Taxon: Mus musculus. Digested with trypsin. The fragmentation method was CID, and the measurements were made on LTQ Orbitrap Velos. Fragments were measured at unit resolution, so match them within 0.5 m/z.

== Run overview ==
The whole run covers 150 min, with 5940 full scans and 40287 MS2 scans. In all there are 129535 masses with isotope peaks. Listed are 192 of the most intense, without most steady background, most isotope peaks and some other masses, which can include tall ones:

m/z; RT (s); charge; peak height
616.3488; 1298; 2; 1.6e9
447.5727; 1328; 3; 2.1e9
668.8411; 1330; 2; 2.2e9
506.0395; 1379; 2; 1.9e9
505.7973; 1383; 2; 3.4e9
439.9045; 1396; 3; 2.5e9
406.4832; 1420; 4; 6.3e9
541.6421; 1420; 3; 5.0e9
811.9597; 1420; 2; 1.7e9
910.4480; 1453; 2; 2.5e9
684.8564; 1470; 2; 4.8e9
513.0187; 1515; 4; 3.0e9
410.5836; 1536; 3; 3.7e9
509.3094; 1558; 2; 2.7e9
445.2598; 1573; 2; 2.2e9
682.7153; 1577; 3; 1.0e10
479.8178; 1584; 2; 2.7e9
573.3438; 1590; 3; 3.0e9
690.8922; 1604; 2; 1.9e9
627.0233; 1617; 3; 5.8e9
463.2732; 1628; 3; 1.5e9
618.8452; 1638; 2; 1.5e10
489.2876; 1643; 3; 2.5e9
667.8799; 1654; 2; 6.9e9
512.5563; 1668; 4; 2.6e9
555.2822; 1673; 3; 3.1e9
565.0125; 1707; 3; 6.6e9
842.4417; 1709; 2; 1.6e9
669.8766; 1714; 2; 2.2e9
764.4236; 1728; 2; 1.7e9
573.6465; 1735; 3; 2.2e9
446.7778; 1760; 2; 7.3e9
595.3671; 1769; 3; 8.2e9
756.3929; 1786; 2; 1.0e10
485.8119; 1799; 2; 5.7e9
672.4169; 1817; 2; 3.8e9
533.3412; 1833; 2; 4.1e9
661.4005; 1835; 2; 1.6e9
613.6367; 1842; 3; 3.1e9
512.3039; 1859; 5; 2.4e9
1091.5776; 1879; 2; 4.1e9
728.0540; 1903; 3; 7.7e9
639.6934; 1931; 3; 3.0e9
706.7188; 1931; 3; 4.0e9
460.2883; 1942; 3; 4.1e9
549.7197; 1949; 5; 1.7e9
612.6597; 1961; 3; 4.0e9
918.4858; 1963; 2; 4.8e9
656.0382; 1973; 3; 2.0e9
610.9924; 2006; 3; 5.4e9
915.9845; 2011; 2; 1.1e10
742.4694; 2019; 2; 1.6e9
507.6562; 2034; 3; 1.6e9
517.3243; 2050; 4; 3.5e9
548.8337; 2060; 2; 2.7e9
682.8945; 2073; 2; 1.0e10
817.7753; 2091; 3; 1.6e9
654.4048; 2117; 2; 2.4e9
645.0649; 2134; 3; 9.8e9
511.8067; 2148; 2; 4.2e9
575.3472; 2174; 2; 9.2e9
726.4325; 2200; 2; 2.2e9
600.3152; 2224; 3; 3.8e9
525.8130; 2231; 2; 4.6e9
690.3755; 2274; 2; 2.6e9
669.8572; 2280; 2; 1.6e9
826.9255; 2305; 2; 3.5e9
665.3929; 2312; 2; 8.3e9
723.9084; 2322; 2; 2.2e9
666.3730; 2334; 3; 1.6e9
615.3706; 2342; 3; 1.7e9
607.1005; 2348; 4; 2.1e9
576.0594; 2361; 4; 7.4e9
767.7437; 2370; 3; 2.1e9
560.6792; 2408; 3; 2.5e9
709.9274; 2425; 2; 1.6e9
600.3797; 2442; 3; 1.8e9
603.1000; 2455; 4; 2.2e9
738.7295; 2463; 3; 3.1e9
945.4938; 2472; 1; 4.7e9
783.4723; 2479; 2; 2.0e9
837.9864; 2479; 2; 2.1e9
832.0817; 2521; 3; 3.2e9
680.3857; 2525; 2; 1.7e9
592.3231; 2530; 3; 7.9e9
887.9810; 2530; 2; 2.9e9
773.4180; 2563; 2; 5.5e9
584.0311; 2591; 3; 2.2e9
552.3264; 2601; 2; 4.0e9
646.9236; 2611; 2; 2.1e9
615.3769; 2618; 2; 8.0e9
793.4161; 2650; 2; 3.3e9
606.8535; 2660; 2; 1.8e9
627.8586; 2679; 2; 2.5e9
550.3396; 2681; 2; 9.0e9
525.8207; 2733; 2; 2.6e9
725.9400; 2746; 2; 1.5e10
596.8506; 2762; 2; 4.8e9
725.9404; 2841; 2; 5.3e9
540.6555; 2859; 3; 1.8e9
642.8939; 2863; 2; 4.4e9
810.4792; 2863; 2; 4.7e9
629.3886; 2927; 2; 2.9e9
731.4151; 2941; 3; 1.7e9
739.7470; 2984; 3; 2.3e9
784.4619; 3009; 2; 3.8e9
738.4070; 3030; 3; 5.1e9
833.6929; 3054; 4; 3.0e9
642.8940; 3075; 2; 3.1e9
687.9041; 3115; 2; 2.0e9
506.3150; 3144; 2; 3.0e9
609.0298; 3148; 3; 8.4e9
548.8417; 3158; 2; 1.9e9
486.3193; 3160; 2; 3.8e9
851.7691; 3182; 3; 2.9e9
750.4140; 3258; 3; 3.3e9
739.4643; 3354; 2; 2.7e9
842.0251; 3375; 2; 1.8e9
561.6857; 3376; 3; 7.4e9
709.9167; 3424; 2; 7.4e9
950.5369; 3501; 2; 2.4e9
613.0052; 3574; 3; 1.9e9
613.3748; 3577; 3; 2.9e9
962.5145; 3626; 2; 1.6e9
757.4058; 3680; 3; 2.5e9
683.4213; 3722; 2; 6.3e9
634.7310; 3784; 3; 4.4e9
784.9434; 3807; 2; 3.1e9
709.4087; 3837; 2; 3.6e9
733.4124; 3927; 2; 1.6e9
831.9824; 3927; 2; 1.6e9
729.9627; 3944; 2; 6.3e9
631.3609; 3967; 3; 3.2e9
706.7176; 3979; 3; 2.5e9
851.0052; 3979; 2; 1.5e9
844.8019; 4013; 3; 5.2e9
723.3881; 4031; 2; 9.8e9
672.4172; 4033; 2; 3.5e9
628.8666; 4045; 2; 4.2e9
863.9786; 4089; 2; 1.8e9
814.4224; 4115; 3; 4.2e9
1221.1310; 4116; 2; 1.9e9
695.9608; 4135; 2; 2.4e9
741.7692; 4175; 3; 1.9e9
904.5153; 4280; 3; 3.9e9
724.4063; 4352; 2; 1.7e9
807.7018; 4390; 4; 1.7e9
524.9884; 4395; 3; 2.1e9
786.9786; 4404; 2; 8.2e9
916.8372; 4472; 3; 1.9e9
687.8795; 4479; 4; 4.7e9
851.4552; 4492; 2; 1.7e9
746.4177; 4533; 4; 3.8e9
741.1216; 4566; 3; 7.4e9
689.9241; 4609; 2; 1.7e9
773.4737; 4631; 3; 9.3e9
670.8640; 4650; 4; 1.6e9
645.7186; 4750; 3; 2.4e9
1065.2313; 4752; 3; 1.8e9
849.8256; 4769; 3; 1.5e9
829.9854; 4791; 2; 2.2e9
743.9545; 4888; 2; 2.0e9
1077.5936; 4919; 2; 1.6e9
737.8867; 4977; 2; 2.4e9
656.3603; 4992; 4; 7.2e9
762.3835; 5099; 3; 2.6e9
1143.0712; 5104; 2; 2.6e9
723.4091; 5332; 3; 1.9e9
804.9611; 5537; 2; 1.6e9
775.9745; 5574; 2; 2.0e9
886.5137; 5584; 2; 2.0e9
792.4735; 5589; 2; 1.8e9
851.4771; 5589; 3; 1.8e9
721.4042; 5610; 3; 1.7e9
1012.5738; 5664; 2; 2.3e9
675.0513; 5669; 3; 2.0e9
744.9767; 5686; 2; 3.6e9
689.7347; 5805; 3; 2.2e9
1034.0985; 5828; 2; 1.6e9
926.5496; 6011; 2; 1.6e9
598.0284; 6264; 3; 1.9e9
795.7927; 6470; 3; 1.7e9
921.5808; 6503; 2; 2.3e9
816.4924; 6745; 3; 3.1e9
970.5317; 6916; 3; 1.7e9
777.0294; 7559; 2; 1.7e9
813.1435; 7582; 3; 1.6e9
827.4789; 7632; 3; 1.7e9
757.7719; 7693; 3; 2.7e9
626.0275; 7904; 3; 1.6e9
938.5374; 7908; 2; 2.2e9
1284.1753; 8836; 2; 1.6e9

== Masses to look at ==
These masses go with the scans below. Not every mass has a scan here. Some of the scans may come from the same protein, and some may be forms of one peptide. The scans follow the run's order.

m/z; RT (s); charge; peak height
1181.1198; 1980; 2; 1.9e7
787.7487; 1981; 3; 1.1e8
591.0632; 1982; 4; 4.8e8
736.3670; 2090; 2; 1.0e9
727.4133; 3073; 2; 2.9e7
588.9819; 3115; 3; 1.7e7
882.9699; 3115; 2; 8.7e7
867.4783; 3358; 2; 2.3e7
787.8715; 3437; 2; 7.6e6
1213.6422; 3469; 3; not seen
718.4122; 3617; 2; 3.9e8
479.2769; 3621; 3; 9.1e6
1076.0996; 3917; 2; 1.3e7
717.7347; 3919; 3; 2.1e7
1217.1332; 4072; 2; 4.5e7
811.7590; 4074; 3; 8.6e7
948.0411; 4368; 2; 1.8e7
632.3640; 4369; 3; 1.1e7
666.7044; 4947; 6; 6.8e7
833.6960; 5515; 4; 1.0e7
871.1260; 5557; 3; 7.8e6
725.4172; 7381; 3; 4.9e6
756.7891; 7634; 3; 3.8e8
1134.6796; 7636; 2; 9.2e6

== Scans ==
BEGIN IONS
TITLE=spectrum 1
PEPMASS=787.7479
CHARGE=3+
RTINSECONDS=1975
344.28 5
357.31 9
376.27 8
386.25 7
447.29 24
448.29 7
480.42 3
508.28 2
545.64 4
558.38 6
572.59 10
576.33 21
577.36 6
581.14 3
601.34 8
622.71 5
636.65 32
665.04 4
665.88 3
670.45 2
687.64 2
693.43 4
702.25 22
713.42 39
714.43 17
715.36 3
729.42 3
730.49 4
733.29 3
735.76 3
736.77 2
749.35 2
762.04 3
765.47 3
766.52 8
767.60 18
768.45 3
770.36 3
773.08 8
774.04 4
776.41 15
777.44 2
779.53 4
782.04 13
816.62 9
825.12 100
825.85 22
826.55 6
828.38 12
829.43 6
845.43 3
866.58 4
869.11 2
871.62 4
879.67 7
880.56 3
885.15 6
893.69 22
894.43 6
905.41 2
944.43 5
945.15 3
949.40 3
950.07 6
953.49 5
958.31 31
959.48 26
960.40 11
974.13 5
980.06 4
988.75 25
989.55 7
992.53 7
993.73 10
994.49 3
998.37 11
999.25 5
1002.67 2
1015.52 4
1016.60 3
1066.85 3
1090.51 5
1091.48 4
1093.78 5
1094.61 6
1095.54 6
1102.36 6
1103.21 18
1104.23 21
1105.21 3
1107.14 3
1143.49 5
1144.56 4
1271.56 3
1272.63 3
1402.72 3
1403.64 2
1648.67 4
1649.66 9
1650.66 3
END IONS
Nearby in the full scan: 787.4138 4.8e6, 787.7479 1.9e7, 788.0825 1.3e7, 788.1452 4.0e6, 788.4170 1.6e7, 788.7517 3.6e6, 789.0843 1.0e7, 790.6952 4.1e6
Sequence: (tmt)-RPFSQGLQQMMDHEAK(tmt)
Assignment confidence: near certain, 99%
Identified fragments: 825.12 (b12^2+) | 713.42 (y4) | 636.65 (b9^2+) | 958.31 (b14^2+) | 959.48 (y6) | 988.75 (y15^2+) | 447.29 (y2) | 893.69 (b13^2+) | 702.25 (b10^2+) | 576.33 (y3) | 767.60 (b11^2+) | 714.43 (y4 iso1) | 782.04 (prec-18^3+) | 828.38 (y5) | 960.40 (y6 iso1) | 572.59 (b8^2+) | 993.73 (b15^2+) | 357.31 (y4^2+) | 376.27 (y1) | 386.25 (b1) | 448.29 (y2 iso1) | 577.36 (y3 iso1) | 829.43 (y5 iso1) | 1090.51 (y7) | 866.58 (y13^2+) | 730.49 (y10^2+) | 1091.48 (y7 iso1) | 1015.52 (b7) | 1016.60 (b7 iso1) | 1402.72 (b10) | 845.43 (b5) | 1403.64 (b10 iso1)

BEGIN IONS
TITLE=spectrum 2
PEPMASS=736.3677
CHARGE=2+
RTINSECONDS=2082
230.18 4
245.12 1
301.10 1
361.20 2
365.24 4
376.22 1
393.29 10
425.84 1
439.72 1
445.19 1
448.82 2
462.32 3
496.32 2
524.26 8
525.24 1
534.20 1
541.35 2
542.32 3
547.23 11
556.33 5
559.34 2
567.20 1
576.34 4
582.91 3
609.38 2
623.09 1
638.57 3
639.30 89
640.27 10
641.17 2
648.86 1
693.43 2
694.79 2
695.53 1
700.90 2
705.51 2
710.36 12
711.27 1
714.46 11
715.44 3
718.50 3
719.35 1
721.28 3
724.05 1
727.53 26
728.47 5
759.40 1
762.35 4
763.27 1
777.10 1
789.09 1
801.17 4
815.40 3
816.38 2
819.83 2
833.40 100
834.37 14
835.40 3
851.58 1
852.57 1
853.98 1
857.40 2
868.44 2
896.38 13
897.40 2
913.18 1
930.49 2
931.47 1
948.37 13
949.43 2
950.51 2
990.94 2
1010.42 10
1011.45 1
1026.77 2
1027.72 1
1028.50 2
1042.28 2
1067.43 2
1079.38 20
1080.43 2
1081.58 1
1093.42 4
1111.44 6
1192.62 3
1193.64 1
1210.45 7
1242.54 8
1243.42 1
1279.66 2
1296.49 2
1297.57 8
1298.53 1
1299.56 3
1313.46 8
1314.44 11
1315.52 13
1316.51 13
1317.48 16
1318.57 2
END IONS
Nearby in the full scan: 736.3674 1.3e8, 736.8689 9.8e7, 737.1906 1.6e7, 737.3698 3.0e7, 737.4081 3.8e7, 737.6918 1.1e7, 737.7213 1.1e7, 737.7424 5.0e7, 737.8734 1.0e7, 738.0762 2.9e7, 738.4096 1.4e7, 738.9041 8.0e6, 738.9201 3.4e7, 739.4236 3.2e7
Sequence: (tmt)-YMDAWNTVSR
Assignment confidence: near certain, 99%
Identified fragments: 833.40 (y7) | 639.30 (b3) | 727.53 (prec-18^2+) | 1079.38 (y9) | 834.37 (y7 iso1) | 948.37 (y8) | 896.38 (b5) | 710.36 (b4) | 393.29 (b1) | 1010.42 (b6) | 640.27 (b3 iso1) | 1297.57 (b9) | 524.26 (b2) | 1210.45 (b8) | 1111.44 (b7) | 365.24 (a1) | 1093.42 (b7-18) | 762.35 (y6) | 576.34 (y5) | 1192.62 (b8-18) | 462.32 (y4) | 815.40 (y7-18) | 1080.43 (y9 iso1) | 897.40 (b5 iso1) | 930.49 (y8-18) | 949.43 (y8 iso1) | 1298.53 (b9 iso1) | 763.27 (y6 iso1) | 525.24 (b2 iso1) | 711.27 (b4 iso1) | 1011.45 (b6 iso1) | 1193.64 (b8-18 iso1)

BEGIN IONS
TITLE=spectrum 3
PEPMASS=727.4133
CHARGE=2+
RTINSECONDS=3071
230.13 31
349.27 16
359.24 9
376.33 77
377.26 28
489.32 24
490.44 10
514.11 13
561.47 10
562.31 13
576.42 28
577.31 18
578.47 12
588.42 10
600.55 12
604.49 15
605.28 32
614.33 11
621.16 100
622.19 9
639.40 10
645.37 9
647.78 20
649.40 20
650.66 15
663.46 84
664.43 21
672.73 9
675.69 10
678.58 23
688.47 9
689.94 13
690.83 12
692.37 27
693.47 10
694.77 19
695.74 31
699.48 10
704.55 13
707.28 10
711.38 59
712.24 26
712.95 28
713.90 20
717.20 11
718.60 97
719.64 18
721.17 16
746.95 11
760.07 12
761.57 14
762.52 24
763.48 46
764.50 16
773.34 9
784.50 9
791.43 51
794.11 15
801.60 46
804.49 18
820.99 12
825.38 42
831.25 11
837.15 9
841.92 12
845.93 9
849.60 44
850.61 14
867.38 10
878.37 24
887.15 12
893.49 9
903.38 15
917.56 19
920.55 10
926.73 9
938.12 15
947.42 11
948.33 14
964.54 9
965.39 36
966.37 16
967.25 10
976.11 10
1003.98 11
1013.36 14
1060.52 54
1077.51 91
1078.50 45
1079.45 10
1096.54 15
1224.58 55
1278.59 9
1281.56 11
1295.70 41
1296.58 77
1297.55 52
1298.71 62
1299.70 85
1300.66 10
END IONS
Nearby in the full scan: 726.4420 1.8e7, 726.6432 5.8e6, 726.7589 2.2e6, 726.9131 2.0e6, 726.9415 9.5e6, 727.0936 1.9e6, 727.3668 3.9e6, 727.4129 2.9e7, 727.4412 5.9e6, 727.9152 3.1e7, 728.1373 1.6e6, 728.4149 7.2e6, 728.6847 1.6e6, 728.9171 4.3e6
Sequence: (tmt)-FC(nem)SVSSIK(tmt)
Assignment confidence: near certain, 99%
Identified fragments: 718.60 (prec-18^2+) | 1077.51 (y7) | 663.46 (y4) | 376.33 (y1) | 1060.52 (b7-18) | 791.43 (b4) | 849.60 (y6) | 965.39 (b6) | 605.28 (b2) | 377.26 (b1) | 576.42 (y3) | 692.37 (b3) | 878.37 (b5) | 489.32 (y2) | 762.52 (y5) | 966.37 (b6 iso1) | 349.27 (a1) | 850.61 (y6 iso1) | 947.42 (b6-18) | 490.44 (y2 iso1) | 693.47 (b3 iso1) | 359.24 (y1-17) | 773.34 (b4-18)

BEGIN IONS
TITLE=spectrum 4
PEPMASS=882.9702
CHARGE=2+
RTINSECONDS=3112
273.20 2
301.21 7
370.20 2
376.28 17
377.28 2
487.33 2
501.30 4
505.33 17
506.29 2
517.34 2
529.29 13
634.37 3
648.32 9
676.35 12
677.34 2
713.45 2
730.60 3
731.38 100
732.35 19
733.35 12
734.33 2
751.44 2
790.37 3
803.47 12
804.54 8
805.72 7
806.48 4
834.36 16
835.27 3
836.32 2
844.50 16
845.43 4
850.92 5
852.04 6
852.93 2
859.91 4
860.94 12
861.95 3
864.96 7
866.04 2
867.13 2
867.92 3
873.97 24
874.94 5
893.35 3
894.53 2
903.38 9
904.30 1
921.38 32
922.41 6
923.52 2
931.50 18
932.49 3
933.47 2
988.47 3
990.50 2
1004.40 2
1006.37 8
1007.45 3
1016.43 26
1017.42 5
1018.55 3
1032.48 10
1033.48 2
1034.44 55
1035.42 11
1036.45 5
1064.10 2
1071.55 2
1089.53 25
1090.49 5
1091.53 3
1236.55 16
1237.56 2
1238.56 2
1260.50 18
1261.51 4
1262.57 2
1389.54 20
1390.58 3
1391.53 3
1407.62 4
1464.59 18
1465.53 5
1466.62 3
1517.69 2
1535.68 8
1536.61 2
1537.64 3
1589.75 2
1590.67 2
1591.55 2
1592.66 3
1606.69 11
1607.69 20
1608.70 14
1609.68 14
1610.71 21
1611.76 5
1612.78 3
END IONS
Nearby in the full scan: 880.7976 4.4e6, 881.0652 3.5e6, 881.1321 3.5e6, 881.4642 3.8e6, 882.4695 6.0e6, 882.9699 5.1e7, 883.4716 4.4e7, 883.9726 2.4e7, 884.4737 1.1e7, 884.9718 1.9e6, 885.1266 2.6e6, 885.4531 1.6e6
Sequence: (tmt)-AC(nem)FGTSLPEEK(tmt)
Assignment confidence: near certain, 99%
Identified fragments: 731.38 (y4) | 1034.44 (b7) | 921.38 (b6) | 1016.43 (b7-18) | 1089.53 (y8) | 873.97 (prec-18^2+) | 1389.54 (b10) | 732.35 (y4 iso1) | 1464.59 (y10) | 1260.50 (b9) | 931.50 (y6) | 376.28 (y1) | 505.33 (y2) | 844.50 (y5) | 834.36 (b5) | 1236.55 (y9) | 529.29 (b2) | 733.35 (b4) | 676.35 (b3) | 1035.42 (b7 iso1) | 1032.48 (y7) | 648.32 (a3) | 903.38 (b6-18) | 301.21 (b1) | 922.41 (b6 iso1) | 1017.42 (b7-18 iso1) | 1465.53 (y10 iso1) | 1090.49 (y8 iso1) | 501.30 (a2) | 1261.51 (b9 iso1) | 845.43 (y5 iso1) | 1390.58 (b10 iso1) | 893.35 (a6) | 932.49 (y6 iso1) | 835.27 (b5 iso1) | 634.37 (y3) | 1033.48 (y7 iso1) | 487.33 (y2-18) | 1237.56 (y9 iso1) | 734.33 (b4 iso1) | 273.20 (a1) | 1071.55 (y8-18) | 506.29 (y2 iso1) | 677.34 (b3 iso1) | 377.28 (y1 iso1) | 904.30 (b6-18 iso1)

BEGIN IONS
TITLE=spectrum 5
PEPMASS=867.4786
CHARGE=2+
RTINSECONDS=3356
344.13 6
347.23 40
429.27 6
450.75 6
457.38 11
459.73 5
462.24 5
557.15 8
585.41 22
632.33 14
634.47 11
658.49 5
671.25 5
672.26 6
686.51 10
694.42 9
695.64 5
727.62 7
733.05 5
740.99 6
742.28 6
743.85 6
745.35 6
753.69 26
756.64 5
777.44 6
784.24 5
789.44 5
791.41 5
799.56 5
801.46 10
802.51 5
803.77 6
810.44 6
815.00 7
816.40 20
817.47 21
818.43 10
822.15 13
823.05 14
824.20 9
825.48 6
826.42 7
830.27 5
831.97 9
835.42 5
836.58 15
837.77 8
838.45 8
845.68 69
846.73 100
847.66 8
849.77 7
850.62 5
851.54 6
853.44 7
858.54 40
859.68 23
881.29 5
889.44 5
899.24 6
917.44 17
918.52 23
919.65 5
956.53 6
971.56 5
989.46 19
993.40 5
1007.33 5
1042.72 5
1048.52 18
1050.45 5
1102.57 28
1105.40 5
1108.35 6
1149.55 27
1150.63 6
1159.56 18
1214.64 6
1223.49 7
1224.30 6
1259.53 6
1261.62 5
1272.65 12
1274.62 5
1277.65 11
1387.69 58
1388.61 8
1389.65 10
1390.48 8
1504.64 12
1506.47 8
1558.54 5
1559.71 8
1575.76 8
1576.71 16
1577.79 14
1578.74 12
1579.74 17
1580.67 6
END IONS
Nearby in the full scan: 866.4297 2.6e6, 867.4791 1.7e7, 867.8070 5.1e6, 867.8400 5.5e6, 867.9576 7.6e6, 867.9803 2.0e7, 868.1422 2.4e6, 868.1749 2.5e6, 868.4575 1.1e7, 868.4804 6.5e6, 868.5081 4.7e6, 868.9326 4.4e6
Sequence: (tmt)-GGLQTMTALGIDTAR
Assignment confidence: near certain, 99%
Identified fragments: 1387.69 (b12) | 347.23 (y3) | 858.54 (prec-18^2+) | 1102.57 (b9) | 1149.55 (y11) | 918.52 (b7) | 585.41 (b4) | 817.47 (b6) | 816.40 (y8) | 989.46 (b8) | 1159.56 (b10) | 1048.52 (y10) | 917.44 (y9) | 632.33 (y6) | 1272.65 (b11) | 457.38 (b3) | 1277.65 (y12) | 686.51 (b5) | 818.43 (b6 iso1) | 1388.61 (b12 iso1) | 1559.71 (b14) | 429.27 (a3) | 745.35 (y7) | 344.13 (b2) | 1150.63 (y11 iso1) | 1259.53 (y12-18) | 919.65 (b7 iso1) | 971.56 (b8-18) | 462.24 (y4) | 789.44 (a6)

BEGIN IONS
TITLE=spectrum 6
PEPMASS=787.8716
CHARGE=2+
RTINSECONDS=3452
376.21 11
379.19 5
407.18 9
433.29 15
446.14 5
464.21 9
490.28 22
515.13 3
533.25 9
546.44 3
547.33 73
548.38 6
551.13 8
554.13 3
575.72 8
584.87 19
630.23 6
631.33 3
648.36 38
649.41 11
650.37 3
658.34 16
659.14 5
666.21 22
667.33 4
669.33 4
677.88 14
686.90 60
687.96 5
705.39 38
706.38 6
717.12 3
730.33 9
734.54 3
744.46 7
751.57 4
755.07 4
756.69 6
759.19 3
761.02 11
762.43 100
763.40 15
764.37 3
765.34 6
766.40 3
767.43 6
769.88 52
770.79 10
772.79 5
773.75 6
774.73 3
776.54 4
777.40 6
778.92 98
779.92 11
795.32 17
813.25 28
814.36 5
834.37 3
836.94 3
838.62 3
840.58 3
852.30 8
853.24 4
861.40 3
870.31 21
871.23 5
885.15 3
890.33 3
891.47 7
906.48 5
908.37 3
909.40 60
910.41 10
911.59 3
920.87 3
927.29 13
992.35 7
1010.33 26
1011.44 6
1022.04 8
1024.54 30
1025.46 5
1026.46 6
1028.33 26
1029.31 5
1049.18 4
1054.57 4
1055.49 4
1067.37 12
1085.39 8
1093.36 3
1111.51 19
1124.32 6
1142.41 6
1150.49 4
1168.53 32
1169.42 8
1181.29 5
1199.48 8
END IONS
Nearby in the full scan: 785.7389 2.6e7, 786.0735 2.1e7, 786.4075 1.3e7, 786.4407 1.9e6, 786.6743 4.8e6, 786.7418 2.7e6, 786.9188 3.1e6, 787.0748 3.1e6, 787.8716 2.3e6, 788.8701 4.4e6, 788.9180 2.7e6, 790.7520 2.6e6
Sequence: DSGFGSDFGGTGGGK(tmt)
Assignment confidence: near certain, 99%
Identified fragments: 762.43 (y7) | 778.92 (prec-18^2+) | 547.33 (y4) | 909.40 (y8) | 686.90 (y13^2+) | 705.39 (y6) | 648.36 (y5) | 1168.53 (y11) | 1024.54 (y9) | 813.25 (b8) | 1028.33 (b11) | 1010.33 (b11-18) | 666.21 (b7) | 490.28 (y3) | 870.31 (b9) | 1111.51 (y10) | 584.87 (y11^2+) | 795.32 (b8-18) | 658.34 (y12^2+) | 763.40 (y7 iso1) | 433.29 (y2) | 927.29 (b10) | 1067.37 (b12-18) | 649.41 (y5 iso1) | 376.21 (y1) | 910.41 (y8 iso1) | 464.21 (b5) | 533.25 (b6-18) | 407.18 (b4) | 730.33 (y14^2+) | 1085.39 (b12) | 551.13 (b6) | 852.30 (b9-18) | 1169.42 (y11 iso1) | 1199.48 (b14) | 891.47 (y8-18) | 744.46 (y7-18) | 706.38 (y6 iso1) | 548.38 (y4 iso1) | 1142.41 (b13) | 1124.32 (b13-18) | 1011.44 (b11-18 iso1) | 379.19 (a4) | 1025.46 (y9 iso1) | 446.14 (b5-18) | 814.36 (b8 iso1) | 871.23 (b9 iso1) | 1029.31 (b11 iso1) | 853.24 (b9-18 iso1) | 667.33 (b7 iso1)

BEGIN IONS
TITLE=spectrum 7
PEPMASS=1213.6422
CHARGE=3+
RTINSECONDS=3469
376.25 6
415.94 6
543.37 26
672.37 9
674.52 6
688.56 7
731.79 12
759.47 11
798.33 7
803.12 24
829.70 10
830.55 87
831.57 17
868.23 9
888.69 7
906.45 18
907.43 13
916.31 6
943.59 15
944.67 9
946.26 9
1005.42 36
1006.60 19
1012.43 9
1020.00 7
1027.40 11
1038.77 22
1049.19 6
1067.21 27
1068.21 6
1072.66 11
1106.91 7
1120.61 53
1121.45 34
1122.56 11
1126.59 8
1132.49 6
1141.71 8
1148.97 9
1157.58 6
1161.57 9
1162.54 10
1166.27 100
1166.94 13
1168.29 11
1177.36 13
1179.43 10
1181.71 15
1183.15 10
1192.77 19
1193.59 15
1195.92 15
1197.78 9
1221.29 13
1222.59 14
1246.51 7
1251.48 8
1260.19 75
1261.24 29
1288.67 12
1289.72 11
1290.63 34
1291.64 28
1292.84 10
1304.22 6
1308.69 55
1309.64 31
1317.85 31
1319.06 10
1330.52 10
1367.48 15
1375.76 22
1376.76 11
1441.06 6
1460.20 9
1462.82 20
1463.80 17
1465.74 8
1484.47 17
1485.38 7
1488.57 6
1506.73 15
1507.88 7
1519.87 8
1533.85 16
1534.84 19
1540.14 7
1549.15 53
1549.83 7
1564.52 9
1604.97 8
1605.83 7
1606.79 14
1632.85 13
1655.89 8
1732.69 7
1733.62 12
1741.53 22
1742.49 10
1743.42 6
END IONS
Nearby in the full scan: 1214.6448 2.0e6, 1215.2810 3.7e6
Sequence: (tmt)-VVDESFVDTSPTGPSSAEAASSSEELPK(tmt)K(tmt)
Assignment confidence: near certain, 99%
Identified fragments: 1166.27 (y19^2+) | 830.55 (y3) | 1260.19 (y21^2+) | 1308.69 (b10) | 1120.61 (b8) | 1549.15 (y26^2+) | 1005.42 (b7) | 1290.63 (b10-18) | 1121.45 (b8 iso1) | 1309.64 (b10 iso1) | 1317.85 (y22^2+) | 1291.64 (b10-18 iso1) | 1067.21 (y17^2+) | 543.37 (b3) | 803.12 (y11^2+) | 1038.77 (y16^2+) | 1375.76 (y8) | 1462.82 (y9) | 1006.60 (b7 iso1) | 906.45 (b6) | 1484.47 (y25^2+) | 831.57 (y3 iso1) | 1463.80 (y9 iso1) | 1533.85 (y10) | 943.59 (y4) | 1367.48 (y23^2+) | 1506.73 (b12) | 1606.79 (y27^2+) | 907.43 (b6 iso1) | 1288.67 (y7) | 1072.66 (y5) | 759.47 (b5) | 1376.76 (y8 iso1) | 1289.72 (y7 iso1) | 944.67 (y4 iso1) | 672.37 (b4) | 1604.97 (y11) | 1655.89 (y28^2+) | 1507.88 (b12 iso1) | 688.56 (y8^2+) | 1605.83 (y11 iso1) | 1132.49 (b21^2+) | 415.94 (y3^2+) | 376.25 (y1) | 1441.06 (y24^2+)

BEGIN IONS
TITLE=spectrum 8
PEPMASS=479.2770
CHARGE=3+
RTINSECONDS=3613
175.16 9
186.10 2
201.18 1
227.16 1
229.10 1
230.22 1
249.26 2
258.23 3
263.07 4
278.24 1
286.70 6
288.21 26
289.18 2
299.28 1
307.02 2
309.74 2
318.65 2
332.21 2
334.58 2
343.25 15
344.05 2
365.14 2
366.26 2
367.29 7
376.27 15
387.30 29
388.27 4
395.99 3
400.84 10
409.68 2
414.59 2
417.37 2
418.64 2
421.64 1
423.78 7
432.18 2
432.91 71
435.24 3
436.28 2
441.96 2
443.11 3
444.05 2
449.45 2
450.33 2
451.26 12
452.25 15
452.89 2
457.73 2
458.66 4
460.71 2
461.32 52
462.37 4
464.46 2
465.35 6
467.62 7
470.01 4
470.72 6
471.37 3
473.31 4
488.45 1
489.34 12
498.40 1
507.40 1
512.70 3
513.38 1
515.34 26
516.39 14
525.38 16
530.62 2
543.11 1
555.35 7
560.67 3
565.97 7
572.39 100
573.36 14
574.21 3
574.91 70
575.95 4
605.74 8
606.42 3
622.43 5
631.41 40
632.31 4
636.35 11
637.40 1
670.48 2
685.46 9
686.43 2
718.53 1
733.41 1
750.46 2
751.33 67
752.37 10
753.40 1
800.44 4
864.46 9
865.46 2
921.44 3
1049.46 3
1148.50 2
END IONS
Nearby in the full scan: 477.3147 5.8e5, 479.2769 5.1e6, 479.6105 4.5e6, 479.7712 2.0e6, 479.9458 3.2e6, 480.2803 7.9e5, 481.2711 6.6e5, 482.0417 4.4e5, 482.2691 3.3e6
Sequence: (tmt)-TGTFDLGQVIR
Assignment confidence: near certain, 99%
Identified fragments: 572.39 (y5) | 432.91 (b6^2+) | 574.91 (b9^2+) | 751.33 (b5) | 461.32 (a3 or b7^2+) | 631.41 (b10^2+) | 387.30 (y3) | 515.34 (y4) | 288.21 (y2) | 343.25 (y6^2+) | 452.25 (b7-18^2+) | 376.27 (b5^2+) | 573.36 (y5 iso1) | 489.34 (b3) | 636.35 (b4) | 752.37 (b5 iso1) | 400.84 (y7^2+) | 864.46 (b6) | 685.46 (y6) | 175.16 (y1) | 367.29 (b5-18^2+) | 423.78 (b6-18^2+) | 555.35 (y5-17) | 565.97 (b9-18^2+) | 286.70 (y5^2+) | 622.43 (b10-18^2+) | 800.44 (y7) | 1049.46 (b8) | 258.23 (y4^2+) | 921.44 (b7) | 471.37 (b3-18) | 686.43 (y6 iso1) | 865.46 (b6 iso1) | 637.40 (b4 iso1)

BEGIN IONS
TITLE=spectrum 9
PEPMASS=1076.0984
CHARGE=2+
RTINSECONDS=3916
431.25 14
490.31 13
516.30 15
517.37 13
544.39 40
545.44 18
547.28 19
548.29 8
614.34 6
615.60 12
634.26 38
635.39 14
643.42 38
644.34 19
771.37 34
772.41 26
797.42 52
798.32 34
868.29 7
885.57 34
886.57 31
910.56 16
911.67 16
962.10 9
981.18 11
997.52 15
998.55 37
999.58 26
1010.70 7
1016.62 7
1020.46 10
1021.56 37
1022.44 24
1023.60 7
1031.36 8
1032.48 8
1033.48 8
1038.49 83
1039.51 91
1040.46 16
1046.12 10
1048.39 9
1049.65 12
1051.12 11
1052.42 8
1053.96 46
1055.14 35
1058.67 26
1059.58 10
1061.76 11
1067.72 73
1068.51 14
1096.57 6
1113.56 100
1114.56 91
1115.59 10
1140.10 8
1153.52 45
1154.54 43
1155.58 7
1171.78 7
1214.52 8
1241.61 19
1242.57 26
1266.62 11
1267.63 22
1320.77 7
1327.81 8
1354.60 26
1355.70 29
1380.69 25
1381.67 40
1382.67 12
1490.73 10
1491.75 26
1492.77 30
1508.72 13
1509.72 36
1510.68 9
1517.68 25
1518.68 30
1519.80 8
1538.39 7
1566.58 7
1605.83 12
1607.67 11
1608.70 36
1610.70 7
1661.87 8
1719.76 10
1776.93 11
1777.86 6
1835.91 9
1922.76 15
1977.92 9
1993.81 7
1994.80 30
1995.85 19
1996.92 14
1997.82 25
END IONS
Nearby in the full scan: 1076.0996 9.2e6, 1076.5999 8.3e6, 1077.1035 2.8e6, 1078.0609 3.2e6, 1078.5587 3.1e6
Sequence: (tmt)-SGGLVQNIDQLYSGGGK(tmt)
Assignment confidence: near certain, 99%
Identified fragments: 1113.56 (b9) | 1038.49 (y8) | 797.42 (y6) | 1153.52 (y9) | 544.39 (b4) | 643.42 (b5) | 634.26 (y5) | 998.55 (b8) | 771.37 (b6) | 885.57 (b7) | 798.32 (y6 iso1) | 1492.77 (y12-17 iso1) | 999.58 (b8 iso1) | 1491.75 (y12-17) | 1354.60 (b11) | 1380.69 (y11) | 1517.68 (b12) | 644.34 (b5 iso1) | 547.28 (y4) | 1241.61 (b10) | 545.44 (b4 iso1) | 910.56 (y7) | 516.30 (a4) | 431.25 (b3) | 635.39 (y5 iso1) | 490.31 (y3) | 1508.72 (y12) | 1266.62 (y10) | 1490.73 (y12-18) | 548.29 (y4 iso1) | 1661.87 (b14) | 868.29 (b7-17) | 1096.57 (b9-17)

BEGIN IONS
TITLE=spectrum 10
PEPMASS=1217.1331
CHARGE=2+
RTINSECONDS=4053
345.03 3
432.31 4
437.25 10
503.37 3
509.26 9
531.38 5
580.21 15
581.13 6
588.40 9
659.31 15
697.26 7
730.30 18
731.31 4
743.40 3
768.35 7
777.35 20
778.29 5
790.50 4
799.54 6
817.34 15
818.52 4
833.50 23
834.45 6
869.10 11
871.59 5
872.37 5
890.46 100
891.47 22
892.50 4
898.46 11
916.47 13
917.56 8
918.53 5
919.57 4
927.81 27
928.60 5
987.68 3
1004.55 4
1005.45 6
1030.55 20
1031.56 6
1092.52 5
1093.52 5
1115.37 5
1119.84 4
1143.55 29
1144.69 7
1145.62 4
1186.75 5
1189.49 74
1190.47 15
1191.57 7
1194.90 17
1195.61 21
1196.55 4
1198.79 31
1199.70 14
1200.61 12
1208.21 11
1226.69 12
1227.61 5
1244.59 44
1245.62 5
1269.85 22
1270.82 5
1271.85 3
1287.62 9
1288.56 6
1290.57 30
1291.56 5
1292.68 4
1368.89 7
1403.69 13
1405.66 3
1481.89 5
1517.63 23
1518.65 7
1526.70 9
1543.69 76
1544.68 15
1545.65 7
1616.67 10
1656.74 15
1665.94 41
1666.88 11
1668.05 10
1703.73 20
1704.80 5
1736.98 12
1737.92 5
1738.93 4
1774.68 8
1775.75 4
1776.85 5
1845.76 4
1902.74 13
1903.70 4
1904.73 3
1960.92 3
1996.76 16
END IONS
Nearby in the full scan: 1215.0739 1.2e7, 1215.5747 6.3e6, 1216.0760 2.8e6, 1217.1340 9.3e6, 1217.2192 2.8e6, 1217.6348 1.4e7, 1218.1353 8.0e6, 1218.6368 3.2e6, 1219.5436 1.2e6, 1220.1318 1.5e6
Sequence: (tmt)-DSVGAASVNLTPSDLPQDVYR
Assignment confidence: near certain, 99%
Identified fragments: 890.46 (y7) | 1543.69 (b14) | 1189.49 (y10) | 1244.59 (b11) | 1290.57 (y11) | 1143.55 (b10) | 1517.63 (y13) | 891.47 (y7 iso1) | 1703.73 (y15) | 1030.55 (b9) | 777.35 (y6) | 730.30 (b6) | 817.34 (b7) | 1190.47 (y10 iso1) | 1544.68 (b14 iso1) | 1656.74 (b15) | 659.31 (b5) | 1403.69 (y12) | 1902.74 (y18) | 916.47 (b8) | 898.46 (b8-18) | 1208.21 (prec-18^2+) | 437.25 (y3) | 1616.67 (y14) | 588.40 (b4) | 1526.70 (b14-17) | 1774.68 (y16) | 917.56 (b8 iso1) | 1144.69 (b10 iso1) | 1518.65 (y13 iso1) | 1005.45 (y8) | 1031.56 (b9 iso1) | 1291.56 (y11 iso1) | 1704.80 (y15 iso1) | 1092.52 (y9) | 778.29 (y6 iso1) | 1245.62 (b11 iso1) | 731.31 (b6 iso1) | 1903.70 (y18 iso1) | 1845.76 (y17) | 1775.75 (y16 iso1) | 818.52 (b7 iso1) | 345.03 (b1) | 503.37 (a3)

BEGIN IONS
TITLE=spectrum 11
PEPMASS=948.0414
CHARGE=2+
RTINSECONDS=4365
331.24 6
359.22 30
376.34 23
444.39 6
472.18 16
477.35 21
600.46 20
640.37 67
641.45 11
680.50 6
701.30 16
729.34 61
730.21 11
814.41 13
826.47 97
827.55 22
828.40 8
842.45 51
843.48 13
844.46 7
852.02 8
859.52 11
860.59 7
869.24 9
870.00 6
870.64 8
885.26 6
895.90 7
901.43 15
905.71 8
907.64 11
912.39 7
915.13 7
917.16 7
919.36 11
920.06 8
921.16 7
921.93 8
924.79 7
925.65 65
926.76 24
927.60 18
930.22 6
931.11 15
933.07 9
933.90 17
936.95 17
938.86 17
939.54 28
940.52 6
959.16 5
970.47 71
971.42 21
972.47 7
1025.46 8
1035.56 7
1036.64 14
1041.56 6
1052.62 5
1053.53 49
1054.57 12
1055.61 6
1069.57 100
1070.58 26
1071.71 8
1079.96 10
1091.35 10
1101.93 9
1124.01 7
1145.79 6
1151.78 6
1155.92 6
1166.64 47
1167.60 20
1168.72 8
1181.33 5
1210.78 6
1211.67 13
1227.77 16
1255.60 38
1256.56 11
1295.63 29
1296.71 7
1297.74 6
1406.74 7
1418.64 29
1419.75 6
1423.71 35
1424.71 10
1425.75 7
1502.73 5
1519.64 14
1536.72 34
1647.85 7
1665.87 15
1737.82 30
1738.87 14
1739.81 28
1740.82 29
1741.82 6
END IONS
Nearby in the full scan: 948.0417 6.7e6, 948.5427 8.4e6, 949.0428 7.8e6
Sequence: (tmt)-EIQELQVWYTK(tmt)
Assignment confidence: near certain, 99%
Identified fragments: 1069.57 (b7) | 826.47 (y4) | 970.47 (b6) | 640.37 (y3) | 925.65 (y5) | 729.34 (b4) | 842.45 (b5) | 1053.53 (y6) | 1166.64 (y7) | 1255.60 (b8) | 1423.71 (y9) | 1536.72 (y10) | 359.22 (b1) | 1295.63 (y8) | 1418.64 (b9) | 1070.58 (b7 iso1) | 926.76 (y5 iso1) | 376.34 (y1) | 827.55 (y4 iso1) | 971.42 (b6 iso1) | 477.35 (y2) | 1167.60 (y7 iso1) | 600.46 (b3) | 938.86 (prec-18^2+) | 701.30 (a4) | 472.18 (b2) | 1519.64 (b10) | 843.48 (b5 iso1) | 814.41 (a5) | 1054.57 (y6 iso1) | 641.45 (y3 iso1) | 1256.56 (b8 iso1) | 730.21 (b4 iso1) | 1424.71 (y9 iso1) | 1035.56 (y6-18) | 1296.71 (y8 iso1) | 1406.74 (y9-17) | 444.39 (a2) | 1419.75 (b9 iso1) | 331.24 (a1) | 1041.56 (a7) | 1052.62 (b7-17) | 1502.73 (b10-17)

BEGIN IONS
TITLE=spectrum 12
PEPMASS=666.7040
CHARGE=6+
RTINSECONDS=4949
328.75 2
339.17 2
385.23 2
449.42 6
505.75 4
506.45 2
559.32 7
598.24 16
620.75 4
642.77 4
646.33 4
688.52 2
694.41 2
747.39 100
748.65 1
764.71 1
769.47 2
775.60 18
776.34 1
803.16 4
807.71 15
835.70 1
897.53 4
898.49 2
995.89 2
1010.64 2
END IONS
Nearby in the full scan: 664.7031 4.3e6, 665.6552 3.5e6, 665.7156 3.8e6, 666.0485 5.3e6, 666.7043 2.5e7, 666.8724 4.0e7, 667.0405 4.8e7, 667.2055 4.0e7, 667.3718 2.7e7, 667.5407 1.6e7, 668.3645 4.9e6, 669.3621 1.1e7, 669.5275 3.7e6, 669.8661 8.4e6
Sequence: none found

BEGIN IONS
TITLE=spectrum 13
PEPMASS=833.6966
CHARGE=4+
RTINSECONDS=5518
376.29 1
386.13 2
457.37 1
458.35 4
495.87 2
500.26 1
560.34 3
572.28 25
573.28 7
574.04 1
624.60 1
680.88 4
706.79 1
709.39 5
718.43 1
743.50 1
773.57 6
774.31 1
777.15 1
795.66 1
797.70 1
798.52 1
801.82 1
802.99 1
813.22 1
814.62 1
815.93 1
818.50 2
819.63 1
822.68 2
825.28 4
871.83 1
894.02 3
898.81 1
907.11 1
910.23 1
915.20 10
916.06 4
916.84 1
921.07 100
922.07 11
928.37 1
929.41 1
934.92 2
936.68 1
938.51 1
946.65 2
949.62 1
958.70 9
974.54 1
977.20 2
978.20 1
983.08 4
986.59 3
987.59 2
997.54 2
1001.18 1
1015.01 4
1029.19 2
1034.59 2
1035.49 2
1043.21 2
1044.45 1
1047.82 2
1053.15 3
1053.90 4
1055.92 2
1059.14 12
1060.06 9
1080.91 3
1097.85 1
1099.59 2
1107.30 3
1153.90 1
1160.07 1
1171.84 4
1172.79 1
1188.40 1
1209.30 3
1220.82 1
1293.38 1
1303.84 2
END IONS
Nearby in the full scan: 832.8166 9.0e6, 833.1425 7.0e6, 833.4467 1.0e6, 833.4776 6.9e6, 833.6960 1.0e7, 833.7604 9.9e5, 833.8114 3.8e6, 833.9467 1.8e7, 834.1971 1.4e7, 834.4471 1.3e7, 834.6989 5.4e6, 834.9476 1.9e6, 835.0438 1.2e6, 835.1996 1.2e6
Sequence: (tmt)-LNDFRDEQIGQLQELMQEATK(tmt)PNR
Assignment confidence: near certain, 99%
Identified fragments: 921.07 (y21^3+) | 572.28 (b3) | 958.70 (b14^2+) | 573.28 (b3 iso1) | 1171.84 (y18^2+) | 458.35 (y6^2+) | 1015.01 (b15^2+) | 680.88 (b9^2+) | 986.59 (y15^2+) | 1107.30 (y17^2+) | 1209.30 (b18^2+) | 560.34 (b7^2+) | 495.87 (b6^2+) | 1043.21 (y16^2+)

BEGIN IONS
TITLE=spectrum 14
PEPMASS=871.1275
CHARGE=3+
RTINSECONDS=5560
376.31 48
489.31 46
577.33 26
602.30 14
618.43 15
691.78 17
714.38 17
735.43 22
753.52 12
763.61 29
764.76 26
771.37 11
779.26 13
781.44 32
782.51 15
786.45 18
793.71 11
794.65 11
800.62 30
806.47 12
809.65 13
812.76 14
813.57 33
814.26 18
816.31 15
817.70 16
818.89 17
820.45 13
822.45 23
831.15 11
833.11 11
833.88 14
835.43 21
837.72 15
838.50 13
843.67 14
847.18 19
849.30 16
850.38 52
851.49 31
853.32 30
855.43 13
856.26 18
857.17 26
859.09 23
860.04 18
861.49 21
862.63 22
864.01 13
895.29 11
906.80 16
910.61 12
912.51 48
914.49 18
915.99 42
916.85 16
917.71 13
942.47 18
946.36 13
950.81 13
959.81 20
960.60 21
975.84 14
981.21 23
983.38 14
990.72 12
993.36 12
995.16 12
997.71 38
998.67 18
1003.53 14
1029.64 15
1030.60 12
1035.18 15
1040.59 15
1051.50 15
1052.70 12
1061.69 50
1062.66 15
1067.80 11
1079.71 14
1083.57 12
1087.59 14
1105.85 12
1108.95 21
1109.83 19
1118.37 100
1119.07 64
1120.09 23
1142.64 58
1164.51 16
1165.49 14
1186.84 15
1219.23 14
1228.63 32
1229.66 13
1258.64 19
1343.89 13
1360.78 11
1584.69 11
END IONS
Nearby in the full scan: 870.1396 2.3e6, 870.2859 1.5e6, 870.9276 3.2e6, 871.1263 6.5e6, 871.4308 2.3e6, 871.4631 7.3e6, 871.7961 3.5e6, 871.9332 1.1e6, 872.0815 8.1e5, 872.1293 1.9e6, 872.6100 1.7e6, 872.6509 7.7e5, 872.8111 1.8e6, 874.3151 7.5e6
Sequence: (tmt)-ATAIQVTDISGGC(nem)GAMYEIK(tmt)
Assignment confidence: near certain, 99%
Identified fragments: 1118.37 (b19^2+) | 1142.64 (b9) | 850.38 (b15^2+) | 376.31 (y1) | 912.51 (y5) | 489.31 (y2) | 915.99 (b16^2+) | 997.71 (b17^2+) | 813.57 (b6) | 781.44 (y4) | 735.43 (y11^2+) | 914.49 (b7) | 786.45 (b13^2+) | 714.38 (b5) | 691.78 (y10^2+) | 849.30 (y13^2+) | 782.51 (y4 iso1) | 1029.64 (b8) | 1040.59 (y7) | 618.43 (y3) | 983.38 (y6) | 1030.60 (b8 iso1)

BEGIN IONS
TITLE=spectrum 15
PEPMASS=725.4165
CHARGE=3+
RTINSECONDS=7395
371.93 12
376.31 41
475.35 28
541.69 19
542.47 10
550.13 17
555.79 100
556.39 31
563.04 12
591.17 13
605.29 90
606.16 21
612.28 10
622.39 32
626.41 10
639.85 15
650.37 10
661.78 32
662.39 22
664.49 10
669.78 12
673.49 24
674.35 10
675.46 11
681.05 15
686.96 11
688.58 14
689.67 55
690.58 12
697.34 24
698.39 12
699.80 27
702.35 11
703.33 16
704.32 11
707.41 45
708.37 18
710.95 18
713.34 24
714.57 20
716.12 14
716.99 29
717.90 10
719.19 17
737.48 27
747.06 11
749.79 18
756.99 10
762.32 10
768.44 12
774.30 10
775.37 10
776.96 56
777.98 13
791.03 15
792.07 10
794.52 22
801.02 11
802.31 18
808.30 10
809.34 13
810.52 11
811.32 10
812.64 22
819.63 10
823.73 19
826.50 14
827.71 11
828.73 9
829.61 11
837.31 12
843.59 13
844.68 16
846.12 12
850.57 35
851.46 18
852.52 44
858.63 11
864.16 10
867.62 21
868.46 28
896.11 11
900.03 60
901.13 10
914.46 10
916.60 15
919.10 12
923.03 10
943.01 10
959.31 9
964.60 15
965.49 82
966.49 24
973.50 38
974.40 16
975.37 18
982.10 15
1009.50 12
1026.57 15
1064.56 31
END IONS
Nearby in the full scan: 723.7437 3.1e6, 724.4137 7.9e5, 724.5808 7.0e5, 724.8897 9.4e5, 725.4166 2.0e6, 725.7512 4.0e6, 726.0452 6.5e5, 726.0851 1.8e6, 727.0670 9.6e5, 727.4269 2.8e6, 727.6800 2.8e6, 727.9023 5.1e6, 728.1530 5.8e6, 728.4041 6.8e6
Sequence: (tmt)-AVSPELFHVIDDFVK(tmt)
Assignment confidence: near certain, 99%
Identified fragments: 555.79 (b8^2+) | 605.29 (b9^2+) | 965.49 (y6) | 900.03 (b14^2+) | 776.96 (b12^2+) | 852.52 (y5) | 376.31 (y1) | 973.50 (b7) | 850.57 (b13^2+) | 661.78 (b10^2+) | 622.39 (y3) | 1064.56 (y7) | 475.35 (y2) | 737.48 (y4) | 966.49 (y6 iso1) | 713.34 (b5) | 974.40 (b7 iso1) | 844.68 (y12^2+) | 826.50 (b6)

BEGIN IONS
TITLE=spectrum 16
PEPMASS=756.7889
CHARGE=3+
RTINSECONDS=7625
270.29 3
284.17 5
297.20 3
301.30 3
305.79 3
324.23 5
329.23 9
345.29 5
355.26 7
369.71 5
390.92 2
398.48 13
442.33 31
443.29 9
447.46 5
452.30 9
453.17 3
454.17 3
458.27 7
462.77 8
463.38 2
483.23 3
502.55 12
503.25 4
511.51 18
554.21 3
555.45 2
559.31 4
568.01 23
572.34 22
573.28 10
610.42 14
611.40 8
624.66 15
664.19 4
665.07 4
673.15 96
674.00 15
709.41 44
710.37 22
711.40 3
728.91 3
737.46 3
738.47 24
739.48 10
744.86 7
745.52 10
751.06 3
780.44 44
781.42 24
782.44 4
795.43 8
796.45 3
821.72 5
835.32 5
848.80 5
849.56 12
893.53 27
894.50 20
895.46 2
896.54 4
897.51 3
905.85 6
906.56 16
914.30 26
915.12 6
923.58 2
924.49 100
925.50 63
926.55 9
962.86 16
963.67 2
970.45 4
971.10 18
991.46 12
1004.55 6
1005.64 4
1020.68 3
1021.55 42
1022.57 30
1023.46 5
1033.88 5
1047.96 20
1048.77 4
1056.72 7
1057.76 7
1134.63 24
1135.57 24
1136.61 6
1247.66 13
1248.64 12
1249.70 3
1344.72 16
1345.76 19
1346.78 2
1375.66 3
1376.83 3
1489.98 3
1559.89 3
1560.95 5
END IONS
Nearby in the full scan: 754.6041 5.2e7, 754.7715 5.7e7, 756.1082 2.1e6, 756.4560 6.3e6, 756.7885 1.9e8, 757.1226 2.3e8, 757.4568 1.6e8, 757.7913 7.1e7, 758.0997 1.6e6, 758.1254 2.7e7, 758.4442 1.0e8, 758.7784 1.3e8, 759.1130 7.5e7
Sequence: (tmt)-VLPAQGEPLIQLAHNLGLR
Assignment confidence: near certain, 99%
Identified fragments: 924.49 (b7) | 673.15 (y12^2+) | 925.50 (b7 iso1) | 780.44 (y7) | 709.41 (y6) | 1021.55 (y9 or b8) | 442.33 (b2) | 893.53 (y8) | 914.30 (y17^2+) | 738.47 (b5) | 1134.63 (y10 or b9) | 781.42 (y7 iso1) | 568.01 (y10^2+ or b9^2+) | 710.37 (y6 iso1) | 572.34 (y5) | 1047.96 (b18^2+) | 962.86 (b16^2+) | 1344.72 (y12) | 624.66 (y11^2+ or b10^2+) | 610.42 (b4) | 1247.66 (y11 or b10) | 991.46 (b17^2+) | 739.48 (b5 iso1) | 573.28 (y5 iso1) | 443.29 (b2 iso1) | 329.23 (b1) | 795.43 (b6) | 462.77 (b7^2+) | 458.27 (y4) | 355.26 (y6^2+) | 345.29 (y3) | 896.54 (a7) | 970.45 (y18^2+) | 1559.89 (b13) | 737.46 (y13^2+) | 796.45 (b6 iso1) | 301.30 (a1)

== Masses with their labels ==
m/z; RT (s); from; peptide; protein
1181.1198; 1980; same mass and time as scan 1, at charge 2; (tmt)-RPFSQGLQQMMDHEAK(tmt); Spg7
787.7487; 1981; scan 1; (tmt)-RPFSQGLQQMMDHEAK(tmt); Spg7
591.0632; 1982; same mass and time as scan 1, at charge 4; (tmt)-RPFSQGLQQMMDHEAK(tmt); Spg7
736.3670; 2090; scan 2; (tmt)-YMDAWNTVSR; Timm13
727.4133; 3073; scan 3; (tmt)-FC(nem)SVSSIK(tmt); Polrmt
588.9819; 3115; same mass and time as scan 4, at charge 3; (tmt)-AC(nem)FGTSLPEEK(tmt); Sdhaf3
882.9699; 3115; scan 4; (tmt)-AC(nem)FGTSLPEEK(tmt); Sdhaf3
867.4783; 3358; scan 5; (tmt)-GGLQTMTALGIDTAR; Itga1
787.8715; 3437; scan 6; DSGFGSDFGGTGGGK(tmt); Timm13
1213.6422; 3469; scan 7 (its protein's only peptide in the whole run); (tmt)-VVDESFVDTSPTGPSSAEAASSSEELPK(tmt)K(tmt); Polr3h (rests on one peptide)
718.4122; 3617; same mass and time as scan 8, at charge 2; (tmt)-TGTFDLGQVIR; Polrmt
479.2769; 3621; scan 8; (tmt)-TGTFDLGQVIR; Polrmt
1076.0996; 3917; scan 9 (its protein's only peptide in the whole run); (tmt)-SGGLVQNIDQLYSGGGK(tmt); Adamts5 (rests on one peptide)
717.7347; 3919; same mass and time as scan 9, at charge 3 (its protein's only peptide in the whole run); (tmt)-SGGLVQNIDQLYSGGGK(tmt); Adamts5 (rests on one peptide)
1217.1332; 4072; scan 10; (tmt)-DSVGAASVNLTPSDLPQDVYR; Polrmt
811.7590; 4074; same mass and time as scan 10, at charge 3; (tmt)-DSVGAASVNLTPSDLPQDVYR; Polrmt
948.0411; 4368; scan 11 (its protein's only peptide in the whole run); (tmt)-EIQELQVWYTK(tmt); Galc (rests on one peptide)
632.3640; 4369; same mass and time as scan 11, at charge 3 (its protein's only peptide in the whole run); (tmt)-EIQELQVWYTK(tmt); Galc (rests on one peptide)
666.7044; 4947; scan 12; unassigned; -
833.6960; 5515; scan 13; (tmt)-LNDFRDEQIGQLQELMQEATK(tmt)PNR; Sdhaf3
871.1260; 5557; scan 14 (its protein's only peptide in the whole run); (tmt)-ATAIQVTDISGGC(nem)GAMYEIK(tmt); Bola3 (rests on one peptide)
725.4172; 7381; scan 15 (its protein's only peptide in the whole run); (tmt)-AVSPELFHVIDDFVK(tmt); Dicer1 (rests on one peptide)
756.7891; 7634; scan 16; (tmt)-VLPAQGEPLIQLAHNLGLR; Polrmt
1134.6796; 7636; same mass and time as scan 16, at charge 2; (tmt)-VLPAQGEPLIQLAHNLGLR; Polrmt

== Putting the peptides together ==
- Scans 2 and 6: 2 peptides of Mitochondrial import inner membrane translocase subunit Tim13 (Timm13, P62075). These scans cover residues 2-16 and 73-82 of its 95 residues.
- Scans 3, 8, 10 and 16: 4 peptides of DNA-directed RNA polymerase, mitochondrial (Polrmt, Q8BKF1). These scans cover residues 461-479, 908-928, 1161-1168 and 1191-1201 of its 1207 residues.
- Scans 4 and 13: 2 peptides of Succinate dehydrogenase assembly factor 3, mitochondrial (Sdhaf3, Q8BQU3). These scans cover residues 79-113 of its 125 residues.